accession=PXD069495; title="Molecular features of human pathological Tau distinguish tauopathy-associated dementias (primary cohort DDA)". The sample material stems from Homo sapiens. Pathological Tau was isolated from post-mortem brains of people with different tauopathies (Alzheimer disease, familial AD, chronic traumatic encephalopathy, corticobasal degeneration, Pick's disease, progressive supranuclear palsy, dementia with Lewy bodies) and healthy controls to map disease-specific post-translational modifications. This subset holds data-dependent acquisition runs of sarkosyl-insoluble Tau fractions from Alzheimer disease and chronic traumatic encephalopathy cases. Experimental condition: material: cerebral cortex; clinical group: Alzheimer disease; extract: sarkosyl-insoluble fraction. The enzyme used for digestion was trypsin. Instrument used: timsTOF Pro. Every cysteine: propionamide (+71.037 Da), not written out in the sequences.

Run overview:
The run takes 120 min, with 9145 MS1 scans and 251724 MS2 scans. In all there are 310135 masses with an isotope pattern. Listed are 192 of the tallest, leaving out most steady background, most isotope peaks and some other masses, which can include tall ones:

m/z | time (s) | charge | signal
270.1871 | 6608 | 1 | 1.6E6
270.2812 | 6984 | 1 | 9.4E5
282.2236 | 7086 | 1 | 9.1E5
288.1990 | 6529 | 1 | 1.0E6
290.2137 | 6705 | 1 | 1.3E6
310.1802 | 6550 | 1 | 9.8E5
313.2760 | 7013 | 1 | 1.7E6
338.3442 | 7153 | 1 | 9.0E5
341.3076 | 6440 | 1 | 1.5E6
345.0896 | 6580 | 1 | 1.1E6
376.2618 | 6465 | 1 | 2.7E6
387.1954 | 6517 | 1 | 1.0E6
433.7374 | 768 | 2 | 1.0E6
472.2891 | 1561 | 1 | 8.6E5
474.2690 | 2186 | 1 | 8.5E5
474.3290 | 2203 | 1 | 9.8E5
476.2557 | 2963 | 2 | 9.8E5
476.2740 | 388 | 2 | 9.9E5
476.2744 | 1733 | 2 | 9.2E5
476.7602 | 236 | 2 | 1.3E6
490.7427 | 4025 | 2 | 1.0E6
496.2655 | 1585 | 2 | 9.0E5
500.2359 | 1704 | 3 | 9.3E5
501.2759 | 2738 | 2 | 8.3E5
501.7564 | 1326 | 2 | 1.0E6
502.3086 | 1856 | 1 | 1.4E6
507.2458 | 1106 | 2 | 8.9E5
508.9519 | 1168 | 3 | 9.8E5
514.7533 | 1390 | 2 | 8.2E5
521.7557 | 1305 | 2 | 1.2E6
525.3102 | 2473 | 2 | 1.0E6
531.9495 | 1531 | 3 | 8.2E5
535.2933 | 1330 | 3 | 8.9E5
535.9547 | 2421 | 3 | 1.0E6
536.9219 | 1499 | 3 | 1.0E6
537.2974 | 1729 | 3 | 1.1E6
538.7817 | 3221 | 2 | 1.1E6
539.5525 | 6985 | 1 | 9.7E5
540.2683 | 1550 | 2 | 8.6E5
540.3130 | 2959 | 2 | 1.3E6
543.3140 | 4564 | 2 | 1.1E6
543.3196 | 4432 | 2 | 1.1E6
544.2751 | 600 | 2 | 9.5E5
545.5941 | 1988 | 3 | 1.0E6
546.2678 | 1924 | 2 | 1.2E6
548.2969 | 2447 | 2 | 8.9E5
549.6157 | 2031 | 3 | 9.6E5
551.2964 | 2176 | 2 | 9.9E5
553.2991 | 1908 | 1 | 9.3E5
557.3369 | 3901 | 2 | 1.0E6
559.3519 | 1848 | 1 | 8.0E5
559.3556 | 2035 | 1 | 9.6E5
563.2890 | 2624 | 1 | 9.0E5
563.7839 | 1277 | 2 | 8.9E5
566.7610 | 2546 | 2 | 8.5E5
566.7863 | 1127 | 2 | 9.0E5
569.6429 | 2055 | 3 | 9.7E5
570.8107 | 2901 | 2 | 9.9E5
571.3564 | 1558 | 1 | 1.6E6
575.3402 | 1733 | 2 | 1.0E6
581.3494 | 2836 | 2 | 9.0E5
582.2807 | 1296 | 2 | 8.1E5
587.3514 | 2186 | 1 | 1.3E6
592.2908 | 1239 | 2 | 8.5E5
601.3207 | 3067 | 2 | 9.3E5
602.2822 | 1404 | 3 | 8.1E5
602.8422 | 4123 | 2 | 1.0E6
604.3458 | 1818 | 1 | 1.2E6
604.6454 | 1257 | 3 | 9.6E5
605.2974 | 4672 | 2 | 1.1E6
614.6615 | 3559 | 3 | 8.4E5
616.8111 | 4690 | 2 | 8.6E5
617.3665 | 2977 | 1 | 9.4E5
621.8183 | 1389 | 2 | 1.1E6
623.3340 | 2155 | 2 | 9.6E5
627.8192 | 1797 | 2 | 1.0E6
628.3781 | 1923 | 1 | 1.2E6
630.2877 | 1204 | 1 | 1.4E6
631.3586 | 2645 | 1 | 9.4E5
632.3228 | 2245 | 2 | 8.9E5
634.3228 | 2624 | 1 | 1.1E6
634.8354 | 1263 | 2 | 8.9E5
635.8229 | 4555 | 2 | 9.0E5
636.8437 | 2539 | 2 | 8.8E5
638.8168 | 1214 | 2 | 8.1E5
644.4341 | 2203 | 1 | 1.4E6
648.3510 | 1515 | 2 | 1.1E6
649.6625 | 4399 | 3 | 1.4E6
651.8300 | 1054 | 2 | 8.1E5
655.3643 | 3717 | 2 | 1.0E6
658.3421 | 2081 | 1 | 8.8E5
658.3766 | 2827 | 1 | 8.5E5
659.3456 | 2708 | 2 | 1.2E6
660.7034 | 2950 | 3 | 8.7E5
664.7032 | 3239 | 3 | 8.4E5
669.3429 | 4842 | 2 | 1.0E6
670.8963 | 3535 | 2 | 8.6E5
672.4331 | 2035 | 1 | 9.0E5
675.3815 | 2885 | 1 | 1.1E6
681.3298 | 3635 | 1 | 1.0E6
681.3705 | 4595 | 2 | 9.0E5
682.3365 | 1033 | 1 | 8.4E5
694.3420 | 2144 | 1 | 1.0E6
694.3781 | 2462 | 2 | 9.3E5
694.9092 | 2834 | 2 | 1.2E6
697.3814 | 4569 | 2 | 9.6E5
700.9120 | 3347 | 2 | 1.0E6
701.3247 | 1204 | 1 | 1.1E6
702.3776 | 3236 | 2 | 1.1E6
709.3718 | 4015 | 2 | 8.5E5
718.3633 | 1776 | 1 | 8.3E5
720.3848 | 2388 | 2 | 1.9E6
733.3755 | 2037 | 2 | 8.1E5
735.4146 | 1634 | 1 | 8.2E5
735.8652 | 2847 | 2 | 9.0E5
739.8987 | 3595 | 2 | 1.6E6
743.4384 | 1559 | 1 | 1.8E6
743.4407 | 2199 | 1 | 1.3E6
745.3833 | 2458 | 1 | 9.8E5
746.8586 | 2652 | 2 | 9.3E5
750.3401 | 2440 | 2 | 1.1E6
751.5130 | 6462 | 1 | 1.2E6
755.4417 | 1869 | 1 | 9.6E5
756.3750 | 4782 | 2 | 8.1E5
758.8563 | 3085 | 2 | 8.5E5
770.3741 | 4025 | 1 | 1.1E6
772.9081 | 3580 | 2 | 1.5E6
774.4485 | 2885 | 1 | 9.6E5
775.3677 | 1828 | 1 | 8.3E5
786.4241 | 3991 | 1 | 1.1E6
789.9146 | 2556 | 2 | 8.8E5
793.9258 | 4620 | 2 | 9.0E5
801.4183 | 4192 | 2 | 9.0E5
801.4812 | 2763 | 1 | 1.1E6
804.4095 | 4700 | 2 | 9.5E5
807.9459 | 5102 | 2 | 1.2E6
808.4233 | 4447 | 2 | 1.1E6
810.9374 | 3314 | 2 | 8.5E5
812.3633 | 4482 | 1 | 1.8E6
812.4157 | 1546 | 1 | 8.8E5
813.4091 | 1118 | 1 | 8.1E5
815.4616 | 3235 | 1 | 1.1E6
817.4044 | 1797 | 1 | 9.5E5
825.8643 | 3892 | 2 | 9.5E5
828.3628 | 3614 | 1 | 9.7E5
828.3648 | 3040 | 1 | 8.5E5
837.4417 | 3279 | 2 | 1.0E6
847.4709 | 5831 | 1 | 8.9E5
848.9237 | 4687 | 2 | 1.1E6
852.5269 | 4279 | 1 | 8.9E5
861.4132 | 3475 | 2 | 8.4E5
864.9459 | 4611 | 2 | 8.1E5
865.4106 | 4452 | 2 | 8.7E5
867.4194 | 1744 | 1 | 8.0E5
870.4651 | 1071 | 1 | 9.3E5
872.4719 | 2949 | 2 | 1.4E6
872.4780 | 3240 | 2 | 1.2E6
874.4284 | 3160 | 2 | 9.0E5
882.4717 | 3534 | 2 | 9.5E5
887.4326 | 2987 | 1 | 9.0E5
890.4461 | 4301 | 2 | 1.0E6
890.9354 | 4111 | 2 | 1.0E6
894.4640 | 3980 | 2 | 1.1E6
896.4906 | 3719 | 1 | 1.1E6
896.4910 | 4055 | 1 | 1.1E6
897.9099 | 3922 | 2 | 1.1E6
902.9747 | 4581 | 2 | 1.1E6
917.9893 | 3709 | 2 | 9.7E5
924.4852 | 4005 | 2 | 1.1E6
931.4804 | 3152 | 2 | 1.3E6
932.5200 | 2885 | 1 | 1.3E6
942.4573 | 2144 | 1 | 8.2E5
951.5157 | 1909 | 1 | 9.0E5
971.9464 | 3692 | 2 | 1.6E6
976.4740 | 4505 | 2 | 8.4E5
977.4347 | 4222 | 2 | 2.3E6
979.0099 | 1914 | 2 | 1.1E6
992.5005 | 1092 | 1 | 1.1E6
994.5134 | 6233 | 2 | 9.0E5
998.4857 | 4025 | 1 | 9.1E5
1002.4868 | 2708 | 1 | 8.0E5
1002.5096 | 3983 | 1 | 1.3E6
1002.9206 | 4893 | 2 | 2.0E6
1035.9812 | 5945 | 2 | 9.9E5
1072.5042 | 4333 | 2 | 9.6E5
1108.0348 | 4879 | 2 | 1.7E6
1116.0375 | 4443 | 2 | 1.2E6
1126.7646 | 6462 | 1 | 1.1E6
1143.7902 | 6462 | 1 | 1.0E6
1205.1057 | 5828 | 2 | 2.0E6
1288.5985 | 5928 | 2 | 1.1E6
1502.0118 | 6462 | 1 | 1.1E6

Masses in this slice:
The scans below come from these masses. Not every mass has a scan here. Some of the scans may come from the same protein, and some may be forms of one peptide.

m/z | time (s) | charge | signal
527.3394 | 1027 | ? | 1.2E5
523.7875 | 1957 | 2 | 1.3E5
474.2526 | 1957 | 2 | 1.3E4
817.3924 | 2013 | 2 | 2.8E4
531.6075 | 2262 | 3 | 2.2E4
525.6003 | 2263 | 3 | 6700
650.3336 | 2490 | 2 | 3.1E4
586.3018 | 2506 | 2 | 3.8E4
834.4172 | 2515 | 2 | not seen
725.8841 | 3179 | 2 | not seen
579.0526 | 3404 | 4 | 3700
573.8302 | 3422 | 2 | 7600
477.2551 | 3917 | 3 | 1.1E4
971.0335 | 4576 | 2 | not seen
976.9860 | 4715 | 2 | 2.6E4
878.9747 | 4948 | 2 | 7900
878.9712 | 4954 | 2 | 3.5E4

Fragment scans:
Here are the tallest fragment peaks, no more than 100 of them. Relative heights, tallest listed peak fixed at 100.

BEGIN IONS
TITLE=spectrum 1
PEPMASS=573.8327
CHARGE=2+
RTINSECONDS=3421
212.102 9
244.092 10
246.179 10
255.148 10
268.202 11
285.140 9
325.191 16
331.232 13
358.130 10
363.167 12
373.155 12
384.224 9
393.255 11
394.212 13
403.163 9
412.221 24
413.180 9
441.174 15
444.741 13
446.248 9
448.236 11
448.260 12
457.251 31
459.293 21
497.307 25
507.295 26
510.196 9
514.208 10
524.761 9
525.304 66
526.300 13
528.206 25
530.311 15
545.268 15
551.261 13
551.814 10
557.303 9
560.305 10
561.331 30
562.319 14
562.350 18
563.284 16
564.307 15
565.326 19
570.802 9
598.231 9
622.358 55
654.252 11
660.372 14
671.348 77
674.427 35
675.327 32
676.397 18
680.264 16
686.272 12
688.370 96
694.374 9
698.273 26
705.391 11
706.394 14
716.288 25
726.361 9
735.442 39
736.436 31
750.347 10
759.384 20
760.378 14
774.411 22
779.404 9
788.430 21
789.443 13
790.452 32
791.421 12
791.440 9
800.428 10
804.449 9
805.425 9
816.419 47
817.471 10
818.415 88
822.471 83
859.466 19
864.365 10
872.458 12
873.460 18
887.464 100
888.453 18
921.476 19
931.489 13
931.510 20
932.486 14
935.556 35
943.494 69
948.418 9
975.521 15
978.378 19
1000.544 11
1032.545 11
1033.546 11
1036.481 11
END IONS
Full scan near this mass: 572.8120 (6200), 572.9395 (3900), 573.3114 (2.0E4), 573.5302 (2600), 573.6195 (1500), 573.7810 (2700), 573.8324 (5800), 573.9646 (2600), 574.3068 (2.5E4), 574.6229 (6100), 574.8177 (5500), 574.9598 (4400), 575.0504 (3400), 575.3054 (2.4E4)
Explained peaks:
331.232: y3 +ALK
459.293: y4 +Q
622.358: y5 +Y
735.442: y6 +I
822.471: y7 +S
935.556: y8 +L
212.102: b2 +QT(-h2o)
325.191: b3 +L
412.221: b4 +S
525.304: b5 +I
688.370: b6 +Y
816.419: b7 +Q
887.464: b8 +A
1000.544: b9 +L
804.449: y7-18
394.212: b4-18
507.295: b5-18
671.348: b6-17
384.224: a4
497.307: a5
660.372: a6
788.430: a7
859.466: a8
565.326: parent-17(2+)
363.167: int(YQA)
Best candidate: QT(-h2o)LSIYQALK, probability 90%
Source protein: Plectin (PLEC, Q15149)

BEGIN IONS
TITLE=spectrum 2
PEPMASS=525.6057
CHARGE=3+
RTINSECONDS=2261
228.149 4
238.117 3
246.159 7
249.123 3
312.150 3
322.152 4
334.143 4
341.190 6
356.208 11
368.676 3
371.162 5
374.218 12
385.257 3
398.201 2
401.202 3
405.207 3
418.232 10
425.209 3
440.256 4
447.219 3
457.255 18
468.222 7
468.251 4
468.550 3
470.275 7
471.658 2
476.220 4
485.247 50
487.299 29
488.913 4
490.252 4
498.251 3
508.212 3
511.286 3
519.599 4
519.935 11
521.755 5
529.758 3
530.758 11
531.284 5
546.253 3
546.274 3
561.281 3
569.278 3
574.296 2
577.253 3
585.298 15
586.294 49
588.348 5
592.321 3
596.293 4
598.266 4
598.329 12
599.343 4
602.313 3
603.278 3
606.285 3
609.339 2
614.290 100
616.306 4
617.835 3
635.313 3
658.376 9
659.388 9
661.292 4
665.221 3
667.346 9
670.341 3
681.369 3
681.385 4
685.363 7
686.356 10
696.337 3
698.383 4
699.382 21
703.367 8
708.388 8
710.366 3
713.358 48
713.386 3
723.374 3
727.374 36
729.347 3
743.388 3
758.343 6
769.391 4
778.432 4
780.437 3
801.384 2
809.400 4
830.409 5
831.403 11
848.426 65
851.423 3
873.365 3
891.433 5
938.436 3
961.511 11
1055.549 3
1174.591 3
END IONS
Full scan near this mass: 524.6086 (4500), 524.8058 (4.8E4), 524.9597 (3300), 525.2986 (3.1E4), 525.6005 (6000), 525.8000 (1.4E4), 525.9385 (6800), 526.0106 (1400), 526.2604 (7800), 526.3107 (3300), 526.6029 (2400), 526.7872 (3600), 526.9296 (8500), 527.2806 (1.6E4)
Explained peaks:
246.159: y2 +AR
374.218: y3 +Q
487.299: y4 +L
598.329: y5 +E(-h2o)
685.363: y6 +S
848.426: y7 +Y
961.511: y8 +L
228.149: b2 +AR
356.208: b3 +Q
485.247: b4 +E
614.290: b5 +E
727.374: b6 +L
470.275: y4-17
667.346: y6-18
830.409: y7-18
831.403: y7-17
468.222: b4-17
457.255: a4
586.294: a5
699.382: a6
519.599: parent-18(3+)
Best candidate: ARQEELYSE(-h2o)LQAR, probability 50% / ARQEELYS(-h2o)ELQAR, probability 35%
Same sequence; the site is what is uncertain.
Source protein: Plectin (PLEC, Q15149)

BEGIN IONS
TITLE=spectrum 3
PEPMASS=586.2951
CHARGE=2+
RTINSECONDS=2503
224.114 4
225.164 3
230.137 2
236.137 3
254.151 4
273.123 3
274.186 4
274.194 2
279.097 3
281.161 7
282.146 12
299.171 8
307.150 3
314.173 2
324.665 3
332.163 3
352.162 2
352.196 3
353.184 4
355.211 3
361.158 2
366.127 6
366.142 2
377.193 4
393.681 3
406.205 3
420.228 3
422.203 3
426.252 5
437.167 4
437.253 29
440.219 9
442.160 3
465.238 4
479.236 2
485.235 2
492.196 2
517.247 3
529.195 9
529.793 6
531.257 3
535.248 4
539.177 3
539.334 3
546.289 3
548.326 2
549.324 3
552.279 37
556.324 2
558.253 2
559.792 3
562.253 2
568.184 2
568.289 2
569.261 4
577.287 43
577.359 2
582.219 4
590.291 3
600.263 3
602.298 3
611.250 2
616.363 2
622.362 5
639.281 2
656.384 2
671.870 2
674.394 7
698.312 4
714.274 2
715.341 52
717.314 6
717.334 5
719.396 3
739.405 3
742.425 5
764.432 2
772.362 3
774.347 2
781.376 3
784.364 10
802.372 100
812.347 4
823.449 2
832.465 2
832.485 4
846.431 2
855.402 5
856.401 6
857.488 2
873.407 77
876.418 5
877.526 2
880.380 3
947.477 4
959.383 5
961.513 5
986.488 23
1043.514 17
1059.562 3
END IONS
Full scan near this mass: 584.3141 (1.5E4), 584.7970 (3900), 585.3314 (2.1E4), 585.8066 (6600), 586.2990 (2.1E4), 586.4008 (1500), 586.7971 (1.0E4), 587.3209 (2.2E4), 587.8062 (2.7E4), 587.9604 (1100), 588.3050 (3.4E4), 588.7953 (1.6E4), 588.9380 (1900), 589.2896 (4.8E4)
Explained peaks:
274.186: y2 +VR
437.253: y3 +Y
552.279: y4 +D
715.341: y5 +Y
802.372: y6 +S
873.407: y7 +A
986.488: y8 +L
1043.514: y9 +G
299.171: b3 +QGL
420.228: y3-17
535.248: y4-17
698.312: y5-17
784.364: y6-18
855.402: y7-18
485.235: y8-17(2+)
281.161: b3-18
282.146: b3-17
352.196: b4-18
353.184: b4-17
440.219: b5-17
602.298: b6-18
717.314: b7-18
880.380: b8-18
577.287: parent-18(2+)
279.097: int(YD)
366.127: int(SYD)
437.167: int(ASYD)
442.160: int(YDY)
529.195: int(SYDY)
Best candidate: QGLASYDYVR, probability 99%
Source protein: Plectin (PLEC, Q15149)

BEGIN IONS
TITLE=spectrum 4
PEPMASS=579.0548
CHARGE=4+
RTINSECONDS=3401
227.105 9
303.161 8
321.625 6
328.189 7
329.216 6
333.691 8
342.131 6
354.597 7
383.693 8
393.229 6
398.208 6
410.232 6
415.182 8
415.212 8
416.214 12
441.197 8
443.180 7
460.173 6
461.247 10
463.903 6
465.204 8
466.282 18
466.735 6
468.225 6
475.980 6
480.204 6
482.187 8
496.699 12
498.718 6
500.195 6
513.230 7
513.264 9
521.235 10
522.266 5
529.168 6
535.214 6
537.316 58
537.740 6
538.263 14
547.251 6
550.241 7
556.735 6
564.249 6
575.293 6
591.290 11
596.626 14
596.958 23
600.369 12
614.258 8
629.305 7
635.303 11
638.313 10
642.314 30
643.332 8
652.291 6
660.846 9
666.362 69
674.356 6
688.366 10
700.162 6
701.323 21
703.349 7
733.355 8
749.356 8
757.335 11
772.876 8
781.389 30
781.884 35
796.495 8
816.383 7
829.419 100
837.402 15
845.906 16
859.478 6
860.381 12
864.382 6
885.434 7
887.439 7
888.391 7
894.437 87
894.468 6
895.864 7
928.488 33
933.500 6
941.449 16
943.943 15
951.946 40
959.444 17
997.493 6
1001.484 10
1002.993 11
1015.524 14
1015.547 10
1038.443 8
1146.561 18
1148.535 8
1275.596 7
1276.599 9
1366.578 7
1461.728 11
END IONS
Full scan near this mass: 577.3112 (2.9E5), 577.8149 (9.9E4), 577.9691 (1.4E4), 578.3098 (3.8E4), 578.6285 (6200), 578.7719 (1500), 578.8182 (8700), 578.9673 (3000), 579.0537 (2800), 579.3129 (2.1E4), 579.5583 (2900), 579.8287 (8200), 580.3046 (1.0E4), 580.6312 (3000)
Explained peaks:
466.282: y3 +YRK
537.316: y4 +A
666.362: y5 +E
829.419: y6 +Y
415.212: y6(2+)
928.488: y7 +V
1015.524: y8 +S
1146.561: y9 +M
1275.596: y10 +E
638.313: y10(2+)
781.389: y13(2+) +TGK
845.906: y14(2+) +E
894.437: y15(2+) +P
596.626: y15(3+)
951.946: y16(2+) +D
1001.484: y17(2+) +V
629.305: y10-18(2+)
772.876: y13-17(2+)
837.402: y14-17(2+)
885.434: y15-18(2+)
227.105: int(PE)
328.189: int(IVD)
342.131: int(DPE)
416.214: int(ETGK)
441.197: int(VDPE)
443.180: int(DPET)
513.264: int(PETGK)
642.314: int(PETGKE)
596.958: y15(3+)+i
781.884: y13(2+)+i
1276.599: y10+i
Best candidate: VVIVDPETGKEMSVYEAYRK, probability 99%
Source protein: Plectin (PLEC, Q15149)

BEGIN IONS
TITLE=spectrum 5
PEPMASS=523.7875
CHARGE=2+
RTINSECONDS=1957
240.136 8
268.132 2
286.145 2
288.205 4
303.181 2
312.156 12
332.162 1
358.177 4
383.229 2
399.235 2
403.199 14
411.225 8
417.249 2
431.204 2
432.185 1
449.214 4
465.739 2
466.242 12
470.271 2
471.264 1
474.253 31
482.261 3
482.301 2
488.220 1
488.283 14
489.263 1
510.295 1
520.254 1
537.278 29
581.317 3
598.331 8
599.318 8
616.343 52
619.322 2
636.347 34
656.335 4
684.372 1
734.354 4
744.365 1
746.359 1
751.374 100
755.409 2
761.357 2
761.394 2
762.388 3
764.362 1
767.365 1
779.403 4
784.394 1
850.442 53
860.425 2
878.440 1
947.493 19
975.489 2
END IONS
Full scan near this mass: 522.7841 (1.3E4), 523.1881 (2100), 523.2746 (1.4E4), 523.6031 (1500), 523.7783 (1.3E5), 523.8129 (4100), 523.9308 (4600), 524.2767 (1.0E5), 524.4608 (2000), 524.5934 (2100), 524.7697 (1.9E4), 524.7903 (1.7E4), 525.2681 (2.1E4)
Explained peaks:
303.181: y2 +QR
466.242: y3 +Y
537.278: y4 +A
636.347: y5 +V
751.374: y6 +D
850.442: y7 +V
947.493: y8 +P
474.253: y8(2+)
411.225: b4
510.295: b5 +V
449.214: y3-17
520.254: y4-17
619.322: y5-17
734.354: y6-17
465.739: y8-17(2+)
383.229: a4
482.301: a5
312.156: int(PVD)
482.261: int(PVDVA)
Best candidate: VPVDVAYQR, probability 99%
Source protein: Plectin (PLEC, Q15149) (or a close relative)

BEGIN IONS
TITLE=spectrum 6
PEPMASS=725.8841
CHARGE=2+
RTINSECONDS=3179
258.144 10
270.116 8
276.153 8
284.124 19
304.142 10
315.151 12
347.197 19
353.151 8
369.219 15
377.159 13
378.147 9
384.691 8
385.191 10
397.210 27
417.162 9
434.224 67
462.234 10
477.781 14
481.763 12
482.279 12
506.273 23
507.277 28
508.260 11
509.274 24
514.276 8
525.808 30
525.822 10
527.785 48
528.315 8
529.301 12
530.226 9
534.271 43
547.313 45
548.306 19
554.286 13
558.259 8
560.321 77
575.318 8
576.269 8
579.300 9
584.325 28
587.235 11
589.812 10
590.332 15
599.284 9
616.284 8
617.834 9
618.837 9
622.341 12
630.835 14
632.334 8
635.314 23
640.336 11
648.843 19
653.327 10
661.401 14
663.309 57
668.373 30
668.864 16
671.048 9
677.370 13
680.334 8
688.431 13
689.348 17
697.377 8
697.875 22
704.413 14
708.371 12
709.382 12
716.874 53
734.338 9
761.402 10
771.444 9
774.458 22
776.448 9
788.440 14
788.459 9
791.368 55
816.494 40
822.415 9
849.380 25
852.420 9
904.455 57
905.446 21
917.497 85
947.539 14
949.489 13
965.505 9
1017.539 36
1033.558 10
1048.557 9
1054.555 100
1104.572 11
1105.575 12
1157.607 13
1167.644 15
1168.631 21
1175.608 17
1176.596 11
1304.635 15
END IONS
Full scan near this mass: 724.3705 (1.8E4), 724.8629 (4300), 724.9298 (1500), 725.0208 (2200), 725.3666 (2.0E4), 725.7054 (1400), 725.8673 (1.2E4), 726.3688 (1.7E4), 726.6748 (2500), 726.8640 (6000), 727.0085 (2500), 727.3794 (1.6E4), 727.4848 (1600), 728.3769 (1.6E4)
Explained peaks:
276.153: y2 +EK
347.197: y3 +A
434.224: y4 +S
547.313: y5 +L
788.459: y7 +QL
917.497: y8 +E
1054.555: y9 +H
527.785: y9(2+)
1167.644: y10 +L
584.325: y10(2+)
648.843: y11(2+) +E
697.377: y12(2+) +P
284.124: b3 +GPE
397.210: b4 +L
534.271: b5 +H
663.309: b6 +E
791.368: b7 +Q
904.455: b8 +L
1017.539: b9 +L
509.274: b9(2+)
1104.572: b10 +S
1175.608: b11 +A
1304.635: b12 +E
258.144: y2-18
529.301: y5-18
575.318: y10-18(2+)
640.336: y11-17(2+)
1157.607: b11-18
579.300: b11-18(2+)
506.273: a5
635.314: a6
716.874: parent-18(2+)
1105.575: b10+i
Best candidate: GPELHEQLLSAEK, probability 99%
Source protein: Plectin (PLEC, Q15149)

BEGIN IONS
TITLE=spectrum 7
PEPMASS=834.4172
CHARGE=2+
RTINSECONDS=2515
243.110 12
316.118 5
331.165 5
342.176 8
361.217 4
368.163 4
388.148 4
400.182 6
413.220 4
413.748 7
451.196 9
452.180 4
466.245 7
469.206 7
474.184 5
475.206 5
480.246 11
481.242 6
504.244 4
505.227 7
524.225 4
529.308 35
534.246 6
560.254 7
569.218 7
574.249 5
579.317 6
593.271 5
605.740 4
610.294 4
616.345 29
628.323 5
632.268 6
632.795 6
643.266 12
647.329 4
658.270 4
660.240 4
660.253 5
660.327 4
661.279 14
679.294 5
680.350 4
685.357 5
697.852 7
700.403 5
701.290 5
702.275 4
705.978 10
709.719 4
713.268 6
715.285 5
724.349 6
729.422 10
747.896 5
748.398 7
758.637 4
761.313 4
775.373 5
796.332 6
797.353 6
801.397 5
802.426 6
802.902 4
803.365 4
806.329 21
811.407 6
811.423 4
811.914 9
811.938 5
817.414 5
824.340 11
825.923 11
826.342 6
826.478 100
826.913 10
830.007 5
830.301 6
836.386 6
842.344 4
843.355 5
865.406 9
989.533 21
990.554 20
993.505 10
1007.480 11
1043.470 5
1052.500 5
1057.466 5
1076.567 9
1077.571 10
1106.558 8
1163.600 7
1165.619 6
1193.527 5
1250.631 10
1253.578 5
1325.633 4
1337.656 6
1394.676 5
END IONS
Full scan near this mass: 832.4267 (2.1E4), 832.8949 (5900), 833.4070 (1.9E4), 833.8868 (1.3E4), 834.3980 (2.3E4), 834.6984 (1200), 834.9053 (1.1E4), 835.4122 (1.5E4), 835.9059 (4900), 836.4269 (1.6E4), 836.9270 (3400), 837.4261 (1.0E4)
Explained peaks:
361.217: y3 +VSR
529.308: y5 +PA
616.345: y6 +S
729.422: y7 +I
826.478: y8 +P
413.748: y8(2+)
989.533: y9 +Y
1076.567: y10 +S
1163.600: y11 +S
1250.631: y12 +S
1337.656: y13 +S
1394.676: y14 +G
697.852: y14(2+)
331.165: b4
505.227: b6 +SS
679.294: b8 +SS
842.344: b9 +Y
1052.500: b11 +PI
660.327: y13-18(2+)
400.182: b5-18
574.249: b7-18
661.279: b8-18
824.340: b9-18
1077.571: y10+i
Best candidate: SSVGSSSSYPISPAVSR, probability 99%
Source protein: Plectin (PLEC, Q15149)

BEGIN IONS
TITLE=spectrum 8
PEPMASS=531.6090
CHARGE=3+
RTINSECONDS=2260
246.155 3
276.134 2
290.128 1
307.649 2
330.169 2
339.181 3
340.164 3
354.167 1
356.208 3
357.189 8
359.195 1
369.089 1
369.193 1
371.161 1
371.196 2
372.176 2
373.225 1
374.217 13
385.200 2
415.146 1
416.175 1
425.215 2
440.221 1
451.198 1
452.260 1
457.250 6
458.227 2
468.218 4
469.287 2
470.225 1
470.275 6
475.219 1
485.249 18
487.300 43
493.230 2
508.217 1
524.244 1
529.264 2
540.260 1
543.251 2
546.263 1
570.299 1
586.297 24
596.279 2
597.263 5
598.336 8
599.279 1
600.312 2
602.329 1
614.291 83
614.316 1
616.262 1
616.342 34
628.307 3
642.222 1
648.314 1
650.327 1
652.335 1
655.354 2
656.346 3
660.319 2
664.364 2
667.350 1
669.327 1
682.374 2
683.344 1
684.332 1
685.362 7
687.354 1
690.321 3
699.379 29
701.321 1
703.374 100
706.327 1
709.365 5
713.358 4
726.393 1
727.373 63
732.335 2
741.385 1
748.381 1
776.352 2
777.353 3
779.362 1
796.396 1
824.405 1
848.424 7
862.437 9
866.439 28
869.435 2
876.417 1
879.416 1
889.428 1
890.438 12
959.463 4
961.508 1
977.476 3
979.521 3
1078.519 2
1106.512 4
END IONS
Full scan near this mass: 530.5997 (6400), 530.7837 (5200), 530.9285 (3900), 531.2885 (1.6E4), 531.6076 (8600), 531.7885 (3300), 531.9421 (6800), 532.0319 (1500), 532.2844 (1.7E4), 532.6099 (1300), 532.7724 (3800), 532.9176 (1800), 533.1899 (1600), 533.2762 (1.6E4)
Explained peaks:
246.155: y2 +AR
374.217: y3 +Q
487.300: y4 +L
616.342: y5 +E
703.374: y6 +S
866.439: y7 +Y
979.521: y8 +L
683.344: y11(2+) +QEE
356.208: b3 +ARQ
485.249: b4 +E
614.291: b5 +E
307.649: b5(2+)
727.373: b6 +L
890.438: b7 +Y
977.476: b8 +S
1106.512: b9 +E
357.189: y3-17
469.287: y4-18
470.275: y4-17
598.336: y5-18
685.362: y6-18
848.424: y7-18
425.215: y7-17(2+)
961.508: y8-18
339.181: b3-17
468.218: b4-17
596.279: b5-18
597.263: b5-17
709.365: b6-18
959.463: b8-18
457.250: a4
586.297: a5
699.379: a6
1078.519: a9
330.169: int(SEL)
354.167: int(EEL-18)
371.196: int(ELQ)
372.176: int(EEL)
458.227: int(SELQ)
493.230: int(ELYS)
543.251: int(RQEE)
Best candidate: ARQEELYSELQAR, probability 99%
Source protein: Plectin (PLEC, Q15149)

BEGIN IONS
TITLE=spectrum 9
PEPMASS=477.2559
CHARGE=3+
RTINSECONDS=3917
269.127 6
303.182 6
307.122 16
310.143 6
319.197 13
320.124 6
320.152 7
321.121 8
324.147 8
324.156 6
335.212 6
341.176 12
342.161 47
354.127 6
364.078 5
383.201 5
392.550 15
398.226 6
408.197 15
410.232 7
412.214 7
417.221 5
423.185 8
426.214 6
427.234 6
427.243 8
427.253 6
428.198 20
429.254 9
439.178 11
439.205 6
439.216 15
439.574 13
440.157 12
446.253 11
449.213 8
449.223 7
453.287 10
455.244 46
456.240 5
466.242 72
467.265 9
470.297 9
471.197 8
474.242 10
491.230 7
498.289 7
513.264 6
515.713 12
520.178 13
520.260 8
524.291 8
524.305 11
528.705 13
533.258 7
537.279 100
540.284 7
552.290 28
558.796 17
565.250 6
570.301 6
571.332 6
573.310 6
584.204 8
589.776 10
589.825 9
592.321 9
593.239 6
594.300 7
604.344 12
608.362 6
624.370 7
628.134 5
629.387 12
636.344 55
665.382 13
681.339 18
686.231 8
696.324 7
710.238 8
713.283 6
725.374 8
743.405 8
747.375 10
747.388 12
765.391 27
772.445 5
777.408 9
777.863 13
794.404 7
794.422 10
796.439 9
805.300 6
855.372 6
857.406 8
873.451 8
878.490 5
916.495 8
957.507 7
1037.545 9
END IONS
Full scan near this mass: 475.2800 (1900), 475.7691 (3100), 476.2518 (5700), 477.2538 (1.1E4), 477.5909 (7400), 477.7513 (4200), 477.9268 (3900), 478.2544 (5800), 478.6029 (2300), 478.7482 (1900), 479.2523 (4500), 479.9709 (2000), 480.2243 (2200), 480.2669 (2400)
Explained peaks:
303.182: y2 +QR
466.242: y3 +Y
537.279: y4 +A
636.344: y5 +V
765.391: y6 +E
383.201: y6(2+)
878.490: y7 +L
342.161: b3 +GFH
455.244: b4 +L
552.290: b5 +P
665.382: b6 +L
794.422: b7 +E
449.213: y3-17
520.260: y4-17
747.375: y6-18
957.507: y8-18
604.344: y10-18(2+)
324.147: b3-18
Best candidate: GFHLPLEVAYQR, probability 99%
Source protein: Plectin (PLEC, Q15149)

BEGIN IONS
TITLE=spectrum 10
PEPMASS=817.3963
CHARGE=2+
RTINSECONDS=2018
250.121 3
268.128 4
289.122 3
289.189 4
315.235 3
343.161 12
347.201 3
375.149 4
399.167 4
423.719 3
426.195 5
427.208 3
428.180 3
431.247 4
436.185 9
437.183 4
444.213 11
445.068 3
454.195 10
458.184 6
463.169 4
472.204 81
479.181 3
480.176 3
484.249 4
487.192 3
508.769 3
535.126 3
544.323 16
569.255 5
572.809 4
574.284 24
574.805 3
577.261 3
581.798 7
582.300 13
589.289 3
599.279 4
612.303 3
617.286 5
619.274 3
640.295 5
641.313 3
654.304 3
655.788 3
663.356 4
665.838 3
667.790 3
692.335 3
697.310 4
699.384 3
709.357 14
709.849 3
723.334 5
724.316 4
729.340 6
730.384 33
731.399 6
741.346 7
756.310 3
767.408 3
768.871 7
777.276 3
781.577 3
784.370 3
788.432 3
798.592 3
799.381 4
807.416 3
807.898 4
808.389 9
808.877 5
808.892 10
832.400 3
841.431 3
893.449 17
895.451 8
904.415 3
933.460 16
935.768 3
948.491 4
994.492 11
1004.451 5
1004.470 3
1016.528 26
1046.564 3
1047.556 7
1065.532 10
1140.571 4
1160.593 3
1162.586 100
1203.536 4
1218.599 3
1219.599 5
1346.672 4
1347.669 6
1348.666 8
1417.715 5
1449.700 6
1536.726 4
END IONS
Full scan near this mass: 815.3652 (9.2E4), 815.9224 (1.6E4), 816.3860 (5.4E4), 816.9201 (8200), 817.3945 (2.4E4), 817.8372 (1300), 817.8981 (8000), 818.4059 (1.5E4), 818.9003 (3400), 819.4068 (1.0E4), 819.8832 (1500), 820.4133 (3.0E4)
Explained peaks:
544.323: y4
730.384: y6 +GE
893.449: y7 +Y
994.492: y8 +T
1065.532: y9 +A
1162.586: y10 +P
581.798: y10(2+)
1348.666: y12 +GE
1449.700: y13 +T
1536.726: y14 +S
768.871: y14(2+)
343.161: b4
472.204: b5 +E
569.255: b6 +P
640.295: b7 +A
741.346: b8 +T
904.415: b9 +Y
1203.536: b12 +GEL
268.128: b3-18
454.195: b5-18
723.334: b8-18
444.213: a5
612.303: a7
808.389: parent-18(2+)
808.877: parent-17(2+)
375.149: int(STGE)
619.274: int(PATYGE)
808.892: parent-18(2+)+i
Best candidate: PSTGEPATYGELQQR, probability 99%
Source protein: Plectin (PLEC, Q15149)

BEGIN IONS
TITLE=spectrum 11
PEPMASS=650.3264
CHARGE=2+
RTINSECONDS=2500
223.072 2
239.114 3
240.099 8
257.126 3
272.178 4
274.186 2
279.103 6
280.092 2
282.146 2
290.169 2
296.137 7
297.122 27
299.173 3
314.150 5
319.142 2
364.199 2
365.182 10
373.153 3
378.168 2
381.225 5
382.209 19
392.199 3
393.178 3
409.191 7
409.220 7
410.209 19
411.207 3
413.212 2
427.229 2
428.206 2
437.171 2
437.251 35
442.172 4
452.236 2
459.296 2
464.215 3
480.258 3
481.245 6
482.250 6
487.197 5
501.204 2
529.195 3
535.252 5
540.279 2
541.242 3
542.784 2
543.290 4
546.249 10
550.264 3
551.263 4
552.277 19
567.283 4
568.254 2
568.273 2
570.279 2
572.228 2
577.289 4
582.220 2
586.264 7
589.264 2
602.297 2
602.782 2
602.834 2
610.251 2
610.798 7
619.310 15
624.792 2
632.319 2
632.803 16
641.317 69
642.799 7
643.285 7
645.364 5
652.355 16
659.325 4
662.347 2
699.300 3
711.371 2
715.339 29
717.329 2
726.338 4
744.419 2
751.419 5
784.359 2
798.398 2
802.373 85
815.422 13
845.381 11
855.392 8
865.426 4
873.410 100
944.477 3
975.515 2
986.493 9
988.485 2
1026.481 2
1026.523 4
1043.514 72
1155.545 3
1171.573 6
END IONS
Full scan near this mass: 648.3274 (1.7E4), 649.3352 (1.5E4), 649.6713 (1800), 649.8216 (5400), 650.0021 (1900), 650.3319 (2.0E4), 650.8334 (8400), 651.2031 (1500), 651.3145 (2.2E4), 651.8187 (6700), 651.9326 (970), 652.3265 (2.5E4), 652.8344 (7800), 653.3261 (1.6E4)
Against scan 3, this peptide measures about 128.06 Da heavier. The peaks in common include scan 3's y2, y3, y4, y5, y6, y7, y8 and y9. Moved by the same mass: scan 3's b3 to 427.229 (b4 here).
Explained peaks:
274.186: y2 +VR
437.251: y3 +Y
552.277: y4 +D
715.339: y5 +Y
802.373: y6 +S
873.410: y7 +A
986.493: y8 +L
1043.514: y9 +G
1171.573: y10 +Q
257.126: b2 +QQ
427.229: b4 +GL
535.252: y4-17
784.359: y6-18
393.178: y6-17(2+)
855.392: y7-18
428.206: y7-18(2+)
1026.481: y9-17
577.289: y10-18(2+)
239.114: b2-18
240.099: b2-17
296.137: b3-18
297.122: b3-17
409.220: b4-18
480.258: b5-18
481.245: b5-17
567.283: b6-18
568.273: b6-17
845.381: b8-18
641.317: parent-18(2+)
299.173: int(QGL)
378.168: int(DYV)
529.195: int(SYDY)
Best candidate: QQGLASYDYVR, probability 99%
Source protein: Plectin (PLEC, Q15149)

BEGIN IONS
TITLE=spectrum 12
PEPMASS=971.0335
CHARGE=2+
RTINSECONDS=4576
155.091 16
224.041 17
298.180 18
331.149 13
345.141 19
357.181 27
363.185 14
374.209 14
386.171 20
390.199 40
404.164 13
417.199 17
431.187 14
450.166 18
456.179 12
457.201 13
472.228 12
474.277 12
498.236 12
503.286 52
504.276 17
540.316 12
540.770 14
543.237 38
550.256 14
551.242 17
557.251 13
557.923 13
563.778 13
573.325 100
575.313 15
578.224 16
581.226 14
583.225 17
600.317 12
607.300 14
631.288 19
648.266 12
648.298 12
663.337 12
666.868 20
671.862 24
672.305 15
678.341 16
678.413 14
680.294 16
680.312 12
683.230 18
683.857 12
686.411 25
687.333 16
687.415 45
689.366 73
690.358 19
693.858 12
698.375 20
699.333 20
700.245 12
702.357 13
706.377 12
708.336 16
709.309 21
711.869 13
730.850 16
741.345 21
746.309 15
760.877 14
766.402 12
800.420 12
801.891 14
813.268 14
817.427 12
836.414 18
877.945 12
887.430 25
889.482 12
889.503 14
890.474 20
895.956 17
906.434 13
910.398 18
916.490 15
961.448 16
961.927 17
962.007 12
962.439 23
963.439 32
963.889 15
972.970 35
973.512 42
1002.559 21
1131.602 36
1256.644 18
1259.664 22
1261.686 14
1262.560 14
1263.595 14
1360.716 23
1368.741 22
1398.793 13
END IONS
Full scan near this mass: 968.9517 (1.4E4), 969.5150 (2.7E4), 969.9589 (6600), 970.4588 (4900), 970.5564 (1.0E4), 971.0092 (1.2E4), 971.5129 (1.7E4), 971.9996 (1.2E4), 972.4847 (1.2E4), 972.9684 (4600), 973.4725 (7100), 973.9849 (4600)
Explained peaks:
363.185: y3 +SEK
573.325: y5 +PL
686.411: y6 +L
1398.793: y13
331.149: b2 +CR
543.237: b4 +PD
1368.741: b12
962.007: parent-18(2+)
Best candidate: CRPDQLTGLSLLPLSEK, probability 90%
Source protein: Plectin (PLEC, Q15149)

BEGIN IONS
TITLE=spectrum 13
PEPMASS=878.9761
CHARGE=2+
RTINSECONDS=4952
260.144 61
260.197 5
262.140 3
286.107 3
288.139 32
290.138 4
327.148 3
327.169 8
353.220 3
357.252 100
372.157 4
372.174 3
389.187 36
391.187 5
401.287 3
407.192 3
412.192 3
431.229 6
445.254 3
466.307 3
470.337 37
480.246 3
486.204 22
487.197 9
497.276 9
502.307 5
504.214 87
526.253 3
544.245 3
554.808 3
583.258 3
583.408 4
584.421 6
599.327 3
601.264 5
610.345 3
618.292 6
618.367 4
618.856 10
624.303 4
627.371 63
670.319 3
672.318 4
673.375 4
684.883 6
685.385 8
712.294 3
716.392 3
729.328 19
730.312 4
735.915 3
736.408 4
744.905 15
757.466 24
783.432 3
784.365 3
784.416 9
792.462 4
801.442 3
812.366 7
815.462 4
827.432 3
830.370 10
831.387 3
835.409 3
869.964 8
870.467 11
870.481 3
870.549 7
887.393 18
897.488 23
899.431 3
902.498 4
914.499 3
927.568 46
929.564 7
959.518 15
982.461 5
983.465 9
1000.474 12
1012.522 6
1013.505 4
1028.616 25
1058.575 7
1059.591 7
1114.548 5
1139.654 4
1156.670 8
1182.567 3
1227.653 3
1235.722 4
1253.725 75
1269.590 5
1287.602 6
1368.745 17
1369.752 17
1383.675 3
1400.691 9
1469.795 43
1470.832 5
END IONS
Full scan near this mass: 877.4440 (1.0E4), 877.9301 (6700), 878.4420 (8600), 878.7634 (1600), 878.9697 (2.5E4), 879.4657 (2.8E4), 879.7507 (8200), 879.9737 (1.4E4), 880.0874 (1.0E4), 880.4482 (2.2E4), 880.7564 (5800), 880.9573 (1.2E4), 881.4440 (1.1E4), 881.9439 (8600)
Explained peaks:
260.197: y2 +LK
357.252: y3 +P
470.337: y4 +L
583.408: y5 +L
757.466: y6 +C
870.549: y7 +L
927.568: y8 +G
1028.616: y9 +T
1156.670: y10 +Q
1253.725: y11 +P
627.371: y11(2+)
1368.745: y12 +D
684.883: y12(2+)
1469.795: y13 +T
288.139: b2 +CI
389.187: b3 +T
504.214: b4 +D
601.264: b5 +P
729.328: b6 +Q
830.370: b7 +T
887.393: b8 +G
1000.474: b9 +L
1287.602: b11 +CL
1400.691: b12 +L
1139.654: y10-17
1235.722: y11-18
618.367: y11-18(2+)
618.856: y11-17(2+)
783.432: y14-17(2+)
486.204: b4-18
583.258: b5-18
712.294: b6-17
812.366: b7-18
982.461: b9-18
983.465: b9-17
1269.590: b11-18
1383.675: b12-17
260.144: a2
869.964: parent-18(2+)
870.467: parent-17(2+)
685.385: y12(2+)+i
1369.752: y12+i
Best candidate: CITDPQTGLCLLPLK, probability 99%
Source protein: Plectin (PLEC, Q15149)

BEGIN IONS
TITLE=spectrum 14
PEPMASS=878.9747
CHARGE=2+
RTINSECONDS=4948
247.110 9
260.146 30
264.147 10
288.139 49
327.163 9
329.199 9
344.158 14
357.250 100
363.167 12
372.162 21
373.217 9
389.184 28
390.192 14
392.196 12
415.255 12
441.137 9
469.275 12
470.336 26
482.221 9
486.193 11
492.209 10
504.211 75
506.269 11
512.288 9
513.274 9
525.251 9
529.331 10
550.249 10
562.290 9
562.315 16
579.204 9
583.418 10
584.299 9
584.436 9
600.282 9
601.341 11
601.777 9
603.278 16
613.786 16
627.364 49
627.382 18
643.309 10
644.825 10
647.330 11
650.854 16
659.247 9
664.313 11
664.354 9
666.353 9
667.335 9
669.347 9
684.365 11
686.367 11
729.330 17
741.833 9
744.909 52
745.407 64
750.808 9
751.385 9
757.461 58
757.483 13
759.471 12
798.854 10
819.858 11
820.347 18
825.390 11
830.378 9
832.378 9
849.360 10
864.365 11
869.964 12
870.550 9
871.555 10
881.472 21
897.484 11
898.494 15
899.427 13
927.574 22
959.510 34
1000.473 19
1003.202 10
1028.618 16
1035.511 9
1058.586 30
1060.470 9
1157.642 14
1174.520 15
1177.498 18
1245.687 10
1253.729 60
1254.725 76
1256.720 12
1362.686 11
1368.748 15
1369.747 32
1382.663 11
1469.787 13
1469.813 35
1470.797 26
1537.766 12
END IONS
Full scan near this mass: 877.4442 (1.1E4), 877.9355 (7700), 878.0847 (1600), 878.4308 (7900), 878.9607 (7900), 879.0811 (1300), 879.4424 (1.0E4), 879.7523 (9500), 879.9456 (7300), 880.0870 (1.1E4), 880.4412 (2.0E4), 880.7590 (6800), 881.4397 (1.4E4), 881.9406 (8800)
Same precursor as scan 13 and at about the same time. The peaks in common include scan 13's y6, y7, y8, y9, y11, y11(2+), y12 and y13.
Explained peaks:
357.250: y3 +PLK
470.336: y4 +L
583.418: y5 +L
757.461: y6 +C
870.550: y7 +L
927.574: y8 +G
1028.618: y9 +T
1253.729: y11 +PQ
627.364: y11(2+)
1368.748: y12 +D
1469.813: y13 +T
288.139: b2 +CI
389.184: b3 +T
504.211: b4 +D
729.330: b6 +PQ
830.378: b7 +T
1000.473: b9 +GL
1174.520: b10 +C
486.193: b4-18
1382.663: b12-18
260.146: a2
869.964: parent-18(2+)
1254.725: y11+i
Best candidate: CITDPQTGLCLLPLK, probability 99%
Source protein: Plectin (PLEC, Q15149)

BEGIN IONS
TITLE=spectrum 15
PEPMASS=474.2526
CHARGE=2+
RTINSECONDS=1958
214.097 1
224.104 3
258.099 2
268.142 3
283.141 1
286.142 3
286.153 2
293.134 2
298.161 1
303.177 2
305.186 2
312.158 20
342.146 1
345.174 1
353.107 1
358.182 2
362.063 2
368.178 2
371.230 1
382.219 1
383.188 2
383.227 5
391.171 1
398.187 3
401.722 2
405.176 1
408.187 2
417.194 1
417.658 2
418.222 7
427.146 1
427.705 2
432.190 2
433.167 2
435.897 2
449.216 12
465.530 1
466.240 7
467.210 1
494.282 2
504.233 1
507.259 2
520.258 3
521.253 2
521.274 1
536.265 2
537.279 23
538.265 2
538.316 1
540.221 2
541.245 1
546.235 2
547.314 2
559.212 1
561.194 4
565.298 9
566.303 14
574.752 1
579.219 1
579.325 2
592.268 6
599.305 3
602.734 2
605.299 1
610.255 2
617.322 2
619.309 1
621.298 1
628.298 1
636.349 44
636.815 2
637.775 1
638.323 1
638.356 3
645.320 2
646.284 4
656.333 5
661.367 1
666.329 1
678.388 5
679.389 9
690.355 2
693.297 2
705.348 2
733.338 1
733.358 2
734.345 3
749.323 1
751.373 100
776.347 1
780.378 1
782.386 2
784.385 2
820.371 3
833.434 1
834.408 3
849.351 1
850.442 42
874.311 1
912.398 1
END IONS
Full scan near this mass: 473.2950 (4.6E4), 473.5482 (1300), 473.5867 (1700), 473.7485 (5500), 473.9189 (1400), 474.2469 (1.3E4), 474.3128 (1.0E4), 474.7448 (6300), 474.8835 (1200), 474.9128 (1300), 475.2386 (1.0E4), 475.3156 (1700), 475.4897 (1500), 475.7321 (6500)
Against scan 5, this peptide measures about 99.07 Da lighter. The peaks in common include scan 5's y2, y3, y4, y5, y6 and y7. Shifted by that mass: that scan's b4 to 312.158 (b3 here).
Explained peaks:
303.177: y2 +QR
466.240: y3 +Y
537.279: y4 +A
636.349: y5 +V
751.373: y6 +D
850.442: y7 +V
312.158: b3 +PVD
645.320: b6 +VAY
286.153: y2-17
449.216: y3-17
520.258: y4-17
733.358: y6-18
734.345: y6-17
286.142: int(DVA)
Best candidate: PVDVAYQR, probability 99%
Source protein: Plectin (PLEC, Q15149) (or a close relative)

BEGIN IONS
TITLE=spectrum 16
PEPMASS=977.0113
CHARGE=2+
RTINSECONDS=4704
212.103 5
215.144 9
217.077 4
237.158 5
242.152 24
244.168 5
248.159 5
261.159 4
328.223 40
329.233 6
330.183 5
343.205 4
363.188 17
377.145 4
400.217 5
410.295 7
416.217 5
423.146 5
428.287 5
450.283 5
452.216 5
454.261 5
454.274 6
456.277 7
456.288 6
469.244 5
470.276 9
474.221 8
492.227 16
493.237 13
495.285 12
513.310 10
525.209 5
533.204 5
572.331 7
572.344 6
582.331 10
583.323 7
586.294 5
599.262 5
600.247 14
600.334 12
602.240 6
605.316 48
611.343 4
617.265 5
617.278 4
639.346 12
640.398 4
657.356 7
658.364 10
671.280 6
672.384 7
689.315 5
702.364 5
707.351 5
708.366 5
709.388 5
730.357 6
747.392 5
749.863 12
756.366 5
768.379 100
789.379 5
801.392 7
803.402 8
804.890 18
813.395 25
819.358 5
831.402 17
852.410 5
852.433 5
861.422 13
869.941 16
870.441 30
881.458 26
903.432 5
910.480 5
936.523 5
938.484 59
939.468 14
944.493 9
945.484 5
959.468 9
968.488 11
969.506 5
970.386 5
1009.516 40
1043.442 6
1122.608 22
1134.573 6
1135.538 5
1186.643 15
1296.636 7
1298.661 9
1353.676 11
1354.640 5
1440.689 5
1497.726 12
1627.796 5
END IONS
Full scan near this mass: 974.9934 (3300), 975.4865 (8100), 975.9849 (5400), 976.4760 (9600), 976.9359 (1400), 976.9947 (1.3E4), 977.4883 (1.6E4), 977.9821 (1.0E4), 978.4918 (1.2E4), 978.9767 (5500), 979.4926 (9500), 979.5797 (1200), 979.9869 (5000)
Explained peaks:
248.159: y2 +TK
363.188: y3 +D
492.227: y4 +E
605.316: y5 +L
768.379: y6 +Y
881.458: y7 +I
938.484: y8 +G
1009.516: y9 +A
1122.608: y10 +L
1296.636: y11 +C
1353.676: y12 +G
1440.689: y13 +S
1497.726: y14 +G
813.395: y15(2+) +Q
869.941: y16(2+) +L
328.223: b3 +TLL
456.277: b4 +Q
513.310: b5 +G
600.334: b6 +S
657.356: b7 +G
831.402: b8 +C
944.493: b9 +L
474.221: y4-18
804.890: y15-17(2+)
861.422: y16-17(2+)
495.285: b5-18
582.331: b6-18
639.346: b7-18
428.287: a4
572.344: a6
968.488: parent-17(2+)
242.152: int(LQ)
870.441: y16(2+)+i
Best candidate: TLLQGSGCLAGIYLEDTK, probability 99%
Source protein: Plectin (PLEC, Q15149)

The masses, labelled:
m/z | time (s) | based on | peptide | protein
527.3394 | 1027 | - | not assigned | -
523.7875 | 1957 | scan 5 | VPVDVAYQR | PLEC (or a close relative)
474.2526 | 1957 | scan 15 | PVDVAYQR | PLEC (or a close relative)
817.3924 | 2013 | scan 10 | PSTGEPATYGELQQR | PLEC
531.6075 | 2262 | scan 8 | ARQEELYSELQAR | PLEC
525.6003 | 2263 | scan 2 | ARQEELYSE(-h2o)LQAR (site uncertain) | PLEC
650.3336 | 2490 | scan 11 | QQGLASYDYVR | PLEC
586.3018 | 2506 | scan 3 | QGLASYDYVR | PLEC
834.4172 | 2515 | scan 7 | SSVGSSSSYPISPAVSR | PLEC
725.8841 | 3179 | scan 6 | GPELHEQLLSAEK | PLEC
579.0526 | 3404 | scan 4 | VVIVDPETGKEMSVYEAYRK | PLEC
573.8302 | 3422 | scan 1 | QT(-h2o)LSIYQALK | PLEC
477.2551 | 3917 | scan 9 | GFHLPLEVAYQR | PLEC
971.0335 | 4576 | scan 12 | CRPDQLTGLSLLPLSEK | PLEC
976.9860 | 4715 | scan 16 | TLLQGSGCLAGIYLEDTK | PLEC
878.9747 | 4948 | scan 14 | CITDPQTGLCLLPLK | PLEC
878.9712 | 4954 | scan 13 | CITDPQTGLCLLPLK | PLEC

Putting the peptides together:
- Scans 1, 2, 3, 4, 5, 6, 7, 8, 9, 10, 11, 12, 13, 14, 15 and 16: 14 peptides of Plectin (PLEC, Q15149). These scans cover residues 3321-3352, 3356-3368, 3486-3503, 3556-3568, 3620-3628, 3771-3781, 3839-3848, 3952-3963, 4245-4259, 4278-4297 and 4385-4401 of its 4684 residues. 2 of the peptides could also come from a close relative.